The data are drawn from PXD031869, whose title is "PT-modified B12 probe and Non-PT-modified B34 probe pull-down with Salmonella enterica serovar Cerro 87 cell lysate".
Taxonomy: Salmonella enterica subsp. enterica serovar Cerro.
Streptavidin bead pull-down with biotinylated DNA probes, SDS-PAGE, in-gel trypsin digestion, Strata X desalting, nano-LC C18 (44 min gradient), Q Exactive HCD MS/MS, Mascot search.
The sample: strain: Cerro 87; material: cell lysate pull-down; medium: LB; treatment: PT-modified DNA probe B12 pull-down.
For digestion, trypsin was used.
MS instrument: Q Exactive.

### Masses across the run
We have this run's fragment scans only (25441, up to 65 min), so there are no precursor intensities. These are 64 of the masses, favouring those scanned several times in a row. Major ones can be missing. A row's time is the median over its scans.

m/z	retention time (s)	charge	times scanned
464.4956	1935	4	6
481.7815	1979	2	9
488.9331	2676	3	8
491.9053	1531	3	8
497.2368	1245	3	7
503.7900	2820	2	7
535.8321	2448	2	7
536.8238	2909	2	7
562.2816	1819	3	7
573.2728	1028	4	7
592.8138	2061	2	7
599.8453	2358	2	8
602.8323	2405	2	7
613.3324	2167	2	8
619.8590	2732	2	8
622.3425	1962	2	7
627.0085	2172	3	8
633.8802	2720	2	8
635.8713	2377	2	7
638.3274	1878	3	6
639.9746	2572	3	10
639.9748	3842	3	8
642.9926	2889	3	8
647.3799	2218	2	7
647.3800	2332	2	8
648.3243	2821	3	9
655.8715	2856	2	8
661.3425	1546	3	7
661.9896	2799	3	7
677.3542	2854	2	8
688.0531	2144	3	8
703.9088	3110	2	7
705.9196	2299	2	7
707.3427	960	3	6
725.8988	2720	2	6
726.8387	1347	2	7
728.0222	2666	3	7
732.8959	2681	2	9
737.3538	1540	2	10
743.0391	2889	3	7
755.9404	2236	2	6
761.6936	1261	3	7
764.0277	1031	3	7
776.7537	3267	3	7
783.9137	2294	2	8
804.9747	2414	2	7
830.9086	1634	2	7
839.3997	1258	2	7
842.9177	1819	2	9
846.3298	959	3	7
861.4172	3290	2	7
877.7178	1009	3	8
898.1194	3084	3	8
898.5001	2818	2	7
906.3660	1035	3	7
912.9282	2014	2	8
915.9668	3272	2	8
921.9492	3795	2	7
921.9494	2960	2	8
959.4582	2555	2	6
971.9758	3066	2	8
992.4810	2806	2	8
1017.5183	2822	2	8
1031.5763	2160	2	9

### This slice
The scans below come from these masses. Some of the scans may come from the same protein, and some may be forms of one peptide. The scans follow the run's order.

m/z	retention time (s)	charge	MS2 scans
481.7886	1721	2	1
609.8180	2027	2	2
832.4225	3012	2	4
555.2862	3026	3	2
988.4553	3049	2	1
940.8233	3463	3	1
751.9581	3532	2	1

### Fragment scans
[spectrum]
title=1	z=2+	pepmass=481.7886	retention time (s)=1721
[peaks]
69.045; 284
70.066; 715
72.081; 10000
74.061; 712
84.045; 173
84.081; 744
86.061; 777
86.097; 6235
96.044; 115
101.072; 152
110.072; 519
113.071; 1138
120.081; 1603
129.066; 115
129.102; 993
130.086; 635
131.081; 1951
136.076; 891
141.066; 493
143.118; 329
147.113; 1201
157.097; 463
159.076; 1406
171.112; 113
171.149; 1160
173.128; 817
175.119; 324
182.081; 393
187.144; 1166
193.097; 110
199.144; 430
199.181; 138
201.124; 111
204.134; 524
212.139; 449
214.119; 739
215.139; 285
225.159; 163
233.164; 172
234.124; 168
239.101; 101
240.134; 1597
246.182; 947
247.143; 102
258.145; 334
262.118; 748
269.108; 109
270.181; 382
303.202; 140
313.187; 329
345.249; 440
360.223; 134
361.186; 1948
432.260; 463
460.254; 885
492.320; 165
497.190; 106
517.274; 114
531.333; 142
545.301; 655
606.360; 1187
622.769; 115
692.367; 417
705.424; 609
Best hit: GTVVNFVVK (prob. 0.99)
Peak labels: y(1) at 147.113; y(2) at 246.182; y(3) at 345.249; y(4) at 492.320; y(5) at 606.360; y(6) at 705.424; b(2) at 159.076; b(3) at 258.145; y(1)-H2O at 129.102; y(1)-NH3 at 130.086; b(2)-H2O at 141.066; b(3)-H2O at 240.134; a(2) at 131.081; internal-VV-CO at 171.149; internal-TV-CO at 173.128; internal-VV at 199.144; internal-TV at 201.124; internal-VN at 214.119; internal-NF-CO at 234.124; internal-FV at 247.143; internal-NF at 262.118; internal-VVN at 313.187; internal-VNF at 361.186; internal-VVNF at 460.254; imm(V) at 72.081; imm(T) at 74.061; imm(K-NH3) at 84.081; imm(F) at 120.081
Further peaks fit a co-eluting peptide: VGLFGGAGVGK [z=2] - b(2) at 157.097; y(2) at 204.134; b(3) at 270.181; y(3) at 303.202; y(4) at 360.223; y(7) at 545.301; y(8) at 692.367

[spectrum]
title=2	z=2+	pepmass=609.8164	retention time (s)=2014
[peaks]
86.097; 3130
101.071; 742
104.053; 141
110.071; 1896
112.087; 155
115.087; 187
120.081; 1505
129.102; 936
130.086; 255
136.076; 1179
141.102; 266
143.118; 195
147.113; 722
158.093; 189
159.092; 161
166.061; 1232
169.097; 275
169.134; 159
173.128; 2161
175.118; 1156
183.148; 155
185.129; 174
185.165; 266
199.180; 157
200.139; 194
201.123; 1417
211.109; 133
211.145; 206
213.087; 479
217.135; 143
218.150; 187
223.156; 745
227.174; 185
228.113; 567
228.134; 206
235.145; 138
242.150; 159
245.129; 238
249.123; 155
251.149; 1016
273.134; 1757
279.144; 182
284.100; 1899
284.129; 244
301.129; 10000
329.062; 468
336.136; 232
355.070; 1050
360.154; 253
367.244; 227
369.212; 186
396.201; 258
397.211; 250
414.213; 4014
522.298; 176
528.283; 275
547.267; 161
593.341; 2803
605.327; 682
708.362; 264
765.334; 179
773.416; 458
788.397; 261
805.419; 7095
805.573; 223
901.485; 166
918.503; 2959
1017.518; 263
Best hit: YHLPDAISFR (prob. 0.99)
Peak labels: y(1) at 175.118; y(4) at 522.298; y(5) at 593.341; y(6) at 708.362; y(7) at 805.419; y(8) at 918.503; y(9)++ at 528.283; b(2) at 301.129; b(3) at 414.213; y(1)-NH3 at 158.093; y(7)-NH3 at 788.397; y(8)-NH3 at 901.485; b(3)-H2O at 396.201; a(2) at 273.134; internal-IS-CO at 173.128; internal-LP-CO at 183.148; internal-AI at 185.129; internal-IS at 201.123; internal-LP at 211.145; internal-PD at 213.087; internal-HL-CO at 223.156; internal-HL at 251.149; internal-LPDA at 397.211; imm(L/I) at 86.097; imm(H) at 110.071; imm(R-NH3) at 112.087; imm(F) at 120.081; imm(Y) at 136.076

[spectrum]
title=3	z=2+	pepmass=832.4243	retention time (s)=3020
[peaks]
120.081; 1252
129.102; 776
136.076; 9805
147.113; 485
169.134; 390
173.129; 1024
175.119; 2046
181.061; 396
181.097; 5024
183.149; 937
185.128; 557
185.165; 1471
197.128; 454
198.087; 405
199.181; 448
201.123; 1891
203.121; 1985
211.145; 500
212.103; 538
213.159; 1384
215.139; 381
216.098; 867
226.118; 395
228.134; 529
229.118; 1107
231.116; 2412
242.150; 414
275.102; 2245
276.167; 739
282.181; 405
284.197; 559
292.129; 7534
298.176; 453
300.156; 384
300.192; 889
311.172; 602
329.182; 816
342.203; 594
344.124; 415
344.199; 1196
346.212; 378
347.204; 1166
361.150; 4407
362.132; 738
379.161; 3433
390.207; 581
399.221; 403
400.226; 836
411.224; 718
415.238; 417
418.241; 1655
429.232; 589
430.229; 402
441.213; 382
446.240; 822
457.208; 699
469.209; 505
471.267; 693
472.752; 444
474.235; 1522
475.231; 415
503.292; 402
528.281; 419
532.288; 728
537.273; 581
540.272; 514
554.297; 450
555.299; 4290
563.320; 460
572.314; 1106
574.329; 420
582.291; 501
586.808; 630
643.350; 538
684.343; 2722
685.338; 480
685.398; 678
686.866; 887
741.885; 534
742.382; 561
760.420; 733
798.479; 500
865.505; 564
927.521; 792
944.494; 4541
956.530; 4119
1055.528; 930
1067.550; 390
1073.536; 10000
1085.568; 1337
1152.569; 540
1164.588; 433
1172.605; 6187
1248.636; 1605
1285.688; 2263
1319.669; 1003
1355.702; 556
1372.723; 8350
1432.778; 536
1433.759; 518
Best hit: YQSLVELFEHAATR (prob. 0.99)
Peak labels: y(1) at 175.119; y(2) at 276.167; y(3) at 347.204; y(4) at 418.241; y(5) at 555.299; y(6) at 684.343; y(8) at 944.494; y(8)++ at 472.752; y(9) at 1073.536; y(9)++ at 537.273; y(10) at 1172.605; y(10)++ at 586.808; y(11) at 1285.688; y(11)++ at 643.350; y(12) at 1372.723; y(12)++ at 686.866; b(2) at 292.129; b(3) at 379.161; y(4)-H2O at 400.226; y(9)-H2O at 1055.528; y(12)-NH3 at 1355.702; y(13)-H2O++ at 741.885; y(13)-NH3++ at 742.382; b(2)-NH3 at 275.102; b(3)-H2O at 361.150; b(3)-NH3 at 362.132; b(4)-H2O at 474.235; internal-SL-CO at 173.129; internal-LV-CO at 185.165; internal-QS-H2O at 198.087; internal-SL at 201.123; internal-LV at 213.159; internal-QS at 216.098; internal-VE at 229.118; internal-SLV-H2O at 282.181; internal-SLV at 300.192; internal-QSL-H2O at 311.172; internal-QSL at 329.182; internal-LVE at 342.203; internal-SLVE at 429.232; imm(F) at 120.081; imm(Y) at 136.076

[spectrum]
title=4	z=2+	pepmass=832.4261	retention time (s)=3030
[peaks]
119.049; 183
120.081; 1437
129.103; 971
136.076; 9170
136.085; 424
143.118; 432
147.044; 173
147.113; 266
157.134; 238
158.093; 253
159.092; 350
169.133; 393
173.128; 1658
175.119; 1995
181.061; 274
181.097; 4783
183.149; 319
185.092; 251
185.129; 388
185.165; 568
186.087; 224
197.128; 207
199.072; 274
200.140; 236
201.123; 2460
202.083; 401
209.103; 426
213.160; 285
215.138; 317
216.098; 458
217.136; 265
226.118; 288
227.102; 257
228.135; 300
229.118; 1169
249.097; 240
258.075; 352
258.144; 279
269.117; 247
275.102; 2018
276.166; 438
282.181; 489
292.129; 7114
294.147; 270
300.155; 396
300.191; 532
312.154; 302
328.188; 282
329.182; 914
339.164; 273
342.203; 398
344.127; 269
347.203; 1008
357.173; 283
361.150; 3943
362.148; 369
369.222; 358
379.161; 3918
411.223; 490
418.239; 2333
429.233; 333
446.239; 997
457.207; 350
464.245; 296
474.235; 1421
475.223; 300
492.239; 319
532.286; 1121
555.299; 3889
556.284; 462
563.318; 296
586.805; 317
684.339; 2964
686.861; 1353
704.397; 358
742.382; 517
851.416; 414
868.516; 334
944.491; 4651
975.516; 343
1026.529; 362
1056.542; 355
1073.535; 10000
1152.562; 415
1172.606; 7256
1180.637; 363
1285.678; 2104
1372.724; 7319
Same precursor as scan 3 and at about the same time. Recurring here: scan 3's y(6), y(8), y(9), y(10), y(10)++, y(11), y(12) and y(12)++.
Best hit: YQSLVELFEHAATR (prob. 0.99)
Peak labels: y(1) at 175.119; y(2) at 276.166; y(3) at 347.203; y(4) at 418.239; y(5) at 555.299; y(6) at 684.339; y(8) at 944.491; y(9) at 1073.535; y(10) at 1172.606; y(10)++ at 586.805; y(11) at 1285.678; y(12) at 1372.724; y(12)++ at 686.861; b(2) at 292.129; b(3) at 379.161; b(4) at 492.239; y(1)-NH3 at 158.093; y(13)-NH3++ at 742.382; b(2)-NH3 at 275.102; b(3)-H2O at 361.150; b(4)-H2O at 474.235; b(4)-NH3 at 475.223; internal-SL-CO at 173.128; internal-LV-CO at 185.165; internal-SL at 201.123; internal-HA at 209.103; internal-LV at 213.160; internal-QS at 216.098; internal-VE at 229.118; internal-SLV-H2O at 282.181; internal-SLV at 300.191; internal-QSL at 329.182; internal-LVE at 342.203; internal-SLVE at 429.233; imm(F) at 120.081; imm(Y) at 136.076

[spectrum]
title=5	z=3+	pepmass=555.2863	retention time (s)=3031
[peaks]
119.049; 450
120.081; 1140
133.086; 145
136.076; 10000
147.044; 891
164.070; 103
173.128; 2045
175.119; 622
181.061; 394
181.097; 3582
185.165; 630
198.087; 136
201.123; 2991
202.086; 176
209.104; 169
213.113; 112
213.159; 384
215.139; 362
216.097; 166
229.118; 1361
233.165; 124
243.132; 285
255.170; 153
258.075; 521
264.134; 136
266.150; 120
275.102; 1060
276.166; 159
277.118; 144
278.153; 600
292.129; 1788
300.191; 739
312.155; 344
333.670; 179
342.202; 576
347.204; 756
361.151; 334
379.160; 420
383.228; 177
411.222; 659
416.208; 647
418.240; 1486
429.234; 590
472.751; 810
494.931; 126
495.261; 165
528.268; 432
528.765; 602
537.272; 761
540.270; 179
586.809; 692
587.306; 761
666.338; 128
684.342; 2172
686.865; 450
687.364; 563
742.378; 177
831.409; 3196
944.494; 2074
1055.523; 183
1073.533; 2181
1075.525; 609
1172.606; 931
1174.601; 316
Same neutral mass as scan 4, at another charge and at about the same time. Recurring here: scan 4's y(3), y(4), y(6), y(8), y(9), y(10), y(10)++ and y(12)++.
Best hit: YQSLVELFEHAATR (prob. 0.99)
Peak labels: y(1) at 175.119; y(2) at 276.166; y(3) at 347.204; y(4) at 418.240; y(5)++ at 278.153; y(6) at 684.342; y(7) at 831.409; y(7)++ at 416.208; y(8) at 944.494; y(8)++ at 472.751; y(9) at 1073.533; y(9)++ at 537.272; y(10) at 1172.606; y(10)++ at 586.809; y(11)+++ at 429.234; y(12)++ at 686.865; b(2) at 292.129; b(3) at 379.160; y(6)-H2O++ at 333.670; y(9)-H2O at 1055.523; y(9)-H2O++ at 528.268; y(13)-NH3++ at 742.378; b(2)-NH3 at 275.102; b(3)-H2O at 361.151; a(2) at 264.134; internal-SL-CO at 173.128; internal-LV-CO at 185.165; internal-QS-H2O at 198.087; internal-SL at 201.123; internal-HA at 209.104; internal-LV at 213.159; internal-EL-CO at 215.139; internal-QS at 216.097; internal-VE at 229.118; internal-EL at 243.132; internal-FE at 277.118; internal-SLV at 300.191; internal-LVE at 342.202; imm(F) at 120.081; imm(Y) at 136.076; y(10)++ isotope at 587.306; y(12)++ isotope at 687.364

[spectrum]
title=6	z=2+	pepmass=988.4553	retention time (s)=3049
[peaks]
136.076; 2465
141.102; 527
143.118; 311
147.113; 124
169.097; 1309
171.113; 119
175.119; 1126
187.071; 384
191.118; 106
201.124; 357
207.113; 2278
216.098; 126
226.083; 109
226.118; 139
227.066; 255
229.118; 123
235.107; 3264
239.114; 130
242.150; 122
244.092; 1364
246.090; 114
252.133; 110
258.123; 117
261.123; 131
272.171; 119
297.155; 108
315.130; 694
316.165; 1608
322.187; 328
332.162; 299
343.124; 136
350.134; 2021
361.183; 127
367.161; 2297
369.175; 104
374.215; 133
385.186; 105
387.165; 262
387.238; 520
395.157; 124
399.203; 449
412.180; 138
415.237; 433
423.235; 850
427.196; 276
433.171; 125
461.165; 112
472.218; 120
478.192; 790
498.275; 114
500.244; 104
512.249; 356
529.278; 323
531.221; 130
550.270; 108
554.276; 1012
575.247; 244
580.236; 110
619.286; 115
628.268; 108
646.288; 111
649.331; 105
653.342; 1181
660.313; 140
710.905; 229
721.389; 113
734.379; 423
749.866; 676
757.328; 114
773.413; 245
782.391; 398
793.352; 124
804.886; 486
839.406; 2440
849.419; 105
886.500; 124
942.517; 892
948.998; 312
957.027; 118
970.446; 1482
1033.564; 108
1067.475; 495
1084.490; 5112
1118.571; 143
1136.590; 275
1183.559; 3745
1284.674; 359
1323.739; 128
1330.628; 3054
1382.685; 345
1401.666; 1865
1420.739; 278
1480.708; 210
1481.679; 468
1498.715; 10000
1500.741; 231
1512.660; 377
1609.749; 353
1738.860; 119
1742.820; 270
Best hit: YADQPAFVNMGEVMTFR (prob. 0.99)
Peak labels: y(1) at 175.119; y(2) at 322.187; y(3) at 423.235; y(4) at 554.276; y(5) at 653.342; y(6) at 782.391; y(7) at 839.406; y(8) at 970.446; y(9) at 1084.490; y(10) at 1183.559; y(11) at 1330.628; y(12) at 1401.666; y(13) at 1498.715; y(13)++ at 749.866; b(2) at 235.107; b(3) at 350.134; b(4) at 478.192; b(5) at 575.247; b(6) at 646.288; b(7) at 793.352; y(9)-NH3 at 1067.475; y(13)-H2O at 1480.708; y(13)-NH3 at 1481.679; y(14)-NH3 at 1609.749; y(14)-H2O++ at 804.886; b(4)-NH3 at 461.165; b(6)-H2O at 628.268; a(2) at 207.113; internal-PA-CO at 141.102; internal-PA at 169.097; internal-AD at 187.071; internal-EV-CO at 201.124; internal-DQ-CO at 216.098; internal-QP at 226.118; internal-EV at 229.118; internal-DQ at 244.092; internal-NM at 246.090; internal-QPA at 297.155; internal-ADQ at 315.130; internal-PAF at 316.165; internal-VMT at 332.162; internal-ADQP at 412.180; internal-PAFV at 415.237; internal-PAFVN at 529.278; internal-PAFVNM at 660.313; imm(Y) at 136.076

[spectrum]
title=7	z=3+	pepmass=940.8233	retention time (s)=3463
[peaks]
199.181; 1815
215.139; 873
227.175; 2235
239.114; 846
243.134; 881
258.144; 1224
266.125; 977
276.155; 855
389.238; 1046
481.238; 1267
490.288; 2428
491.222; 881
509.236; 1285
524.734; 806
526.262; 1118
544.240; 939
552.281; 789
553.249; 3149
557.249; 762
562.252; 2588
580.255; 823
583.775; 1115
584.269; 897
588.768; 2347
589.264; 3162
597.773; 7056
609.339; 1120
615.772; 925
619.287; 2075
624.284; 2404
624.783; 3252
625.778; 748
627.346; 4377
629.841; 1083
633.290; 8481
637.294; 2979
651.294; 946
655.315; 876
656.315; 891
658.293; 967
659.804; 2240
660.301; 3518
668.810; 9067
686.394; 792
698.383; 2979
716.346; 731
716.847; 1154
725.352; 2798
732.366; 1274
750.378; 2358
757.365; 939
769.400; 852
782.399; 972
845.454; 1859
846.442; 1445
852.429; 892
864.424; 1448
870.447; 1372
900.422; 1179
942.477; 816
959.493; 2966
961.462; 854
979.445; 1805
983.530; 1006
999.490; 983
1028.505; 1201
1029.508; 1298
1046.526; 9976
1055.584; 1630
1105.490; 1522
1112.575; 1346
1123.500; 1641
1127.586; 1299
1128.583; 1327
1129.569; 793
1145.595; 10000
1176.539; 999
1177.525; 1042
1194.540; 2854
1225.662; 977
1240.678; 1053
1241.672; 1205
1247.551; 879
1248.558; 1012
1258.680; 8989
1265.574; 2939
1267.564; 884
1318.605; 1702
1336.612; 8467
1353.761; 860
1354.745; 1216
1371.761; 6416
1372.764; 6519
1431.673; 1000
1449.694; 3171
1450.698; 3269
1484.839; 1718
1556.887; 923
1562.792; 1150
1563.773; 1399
Best hit: ELEHQLNDSGAAAIIIVSNFAHTLEK (prob. 0.99)
Peak labels: y(2) at 276.155; y(3) at 389.238; y(4) at 490.288; y(5) at 627.346; y(6) at 698.383; y(7) at 845.454; y(8) at 959.493; y(9) at 1046.526; y(10) at 1145.595; y(11) at 1258.680; y(11)++ at 629.841; y(12) at 1371.761; y(13) at 1484.839; b(2) at 243.134; b(4) at 509.236; b(5) at 637.294; b(6) at 750.378; b(7) at 864.424; b(8) at 979.445; b(10) at 1123.500; b(10)++ at 562.252; b(11) at 1194.540; b(11)++ at 597.773; b(12) at 1265.574; b(12)++ at 633.290; b(13) at 1336.612; b(13)++ at 668.810; b(14) at 1449.694; b(14)++ at 725.352; b(15) at 1562.792; y(2)-H2O at 258.144; y(5)-H2O at 609.339; y(9)-NH3 at 1029.508; y(10)-H2O at 1127.586; y(11)-H2O at 1240.678; y(12)-H2O at 1353.761; y(12)-NH3 at 1354.745; b(4)-H2O at 491.222; b(5)-H2O at 619.287; b(6)-H2O at 732.366; b(9)-H2O++ at 524.734; b(10)-H2O at 1105.490; b(10)-H2O++ at 553.249; b(11)-H2O++ at 588.768; b(11)-NH3++ at 589.264; b(12)-NH3 at 1248.558; b(12)-H2O++ at 624.284; b(12)-NH3++ at 624.783; b(13)-H2O at 1318.605; b(13)-H2O++ at 659.804; b(13)-NH3++ at 660.301; b(14)-H2O at 1431.673; b(14)-H2O++ at 716.346; a(2) at 215.139; a(4) at 481.238; internal-II-CO at 199.181; internal-II at 227.175; internal-HT at 239.114; internal-HQ at 266.125; b(14)-H2O++ isotope at 716.847; y(10)-H2O isotope at 1128.583; y(11)-H2O isotope at 1241.672; y(12) isotope at 1372.764; b(14) isotope at 1450.698

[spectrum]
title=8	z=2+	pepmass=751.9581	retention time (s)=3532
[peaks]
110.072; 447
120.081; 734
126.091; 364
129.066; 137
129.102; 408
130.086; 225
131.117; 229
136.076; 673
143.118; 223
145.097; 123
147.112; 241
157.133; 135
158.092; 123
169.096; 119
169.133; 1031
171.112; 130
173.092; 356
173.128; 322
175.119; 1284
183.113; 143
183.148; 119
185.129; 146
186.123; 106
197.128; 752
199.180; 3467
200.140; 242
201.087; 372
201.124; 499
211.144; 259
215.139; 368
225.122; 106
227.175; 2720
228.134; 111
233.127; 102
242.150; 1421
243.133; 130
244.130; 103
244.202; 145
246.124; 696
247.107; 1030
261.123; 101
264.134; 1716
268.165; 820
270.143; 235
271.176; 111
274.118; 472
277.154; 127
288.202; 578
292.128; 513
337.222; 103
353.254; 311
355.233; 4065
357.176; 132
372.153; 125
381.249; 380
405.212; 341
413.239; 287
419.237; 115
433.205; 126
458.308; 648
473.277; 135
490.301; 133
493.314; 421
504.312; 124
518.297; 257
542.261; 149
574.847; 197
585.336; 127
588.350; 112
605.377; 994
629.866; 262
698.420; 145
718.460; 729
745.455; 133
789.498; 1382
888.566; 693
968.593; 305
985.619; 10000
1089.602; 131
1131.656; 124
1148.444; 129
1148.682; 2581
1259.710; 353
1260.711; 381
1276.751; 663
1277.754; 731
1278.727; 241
Best hit: LLQYPVALFGILR (prob. 0.99)
Peak labels: y(1) at 175.119; y(2) at 288.202; y(4) at 458.308; y(5) at 605.377; y(6) at 718.460; y(7) at 789.498; y(8) at 888.566; y(9) at 985.619; y(9)++ at 493.314; y(10) at 1148.682; y(10)++ at 574.847; y(11) at 1276.751; b(2) at 227.175; b(3) at 355.233; b(4) at 518.297; y(1)-NH3 at 158.092; y(2)-NH3 at 271.176; y(5)-NH3 at 588.350; y(9)-NH3 at 968.593; y(10)-NH3 at 1131.656; y(11)-NH3 at 1259.710; b(3)-H2O at 337.222; a(2) at 199.180; a(4) at 490.301; internal-VA-CO at 143.118; internal-AL-CO at 157.133; internal-PV-CO at 169.133; internal-VA at 171.112; internal-AL at 185.129; internal-PV at 197.128; internal-YP-CO at 233.127; internal-LQ at 242.150; internal-YP at 261.123; internal-QY-CO at 264.134; internal-PVA at 268.165; internal-QY at 292.128; internal-PVAL at 381.249; internal-LQY at 405.212; internal-PVALFG at 585.336; imm(F) at 120.081; imm(Y) at 136.076; y(11)-NH3 isotope at 1260.711; y(11) isotope at 1277.754

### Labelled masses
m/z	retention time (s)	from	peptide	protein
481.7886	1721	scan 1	GTVVNFVVK	fadD
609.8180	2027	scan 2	YHLPDAISFR	fadD
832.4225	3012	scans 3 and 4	YQSLVELFEHAATR	fadD
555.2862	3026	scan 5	YQSLVELFEHAATR	fadD
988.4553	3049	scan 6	YADQPAFVNMGEVMTFR	fadD
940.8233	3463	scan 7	ELEHQLNDSGAAAIIIVSNFAHTLEK	fadD
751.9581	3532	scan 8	LLQYPVALFGILR	fadD

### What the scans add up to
- Scans 1, 2, 3, 4, 5, 6, 7 and 8: 6 peptides of Long-chain-fatty-acid--CoA ligase (fadD, P63521). These scans cover residues 22-52, 84-96, 112-137, 161-169 and 178-187 of its 561 residues.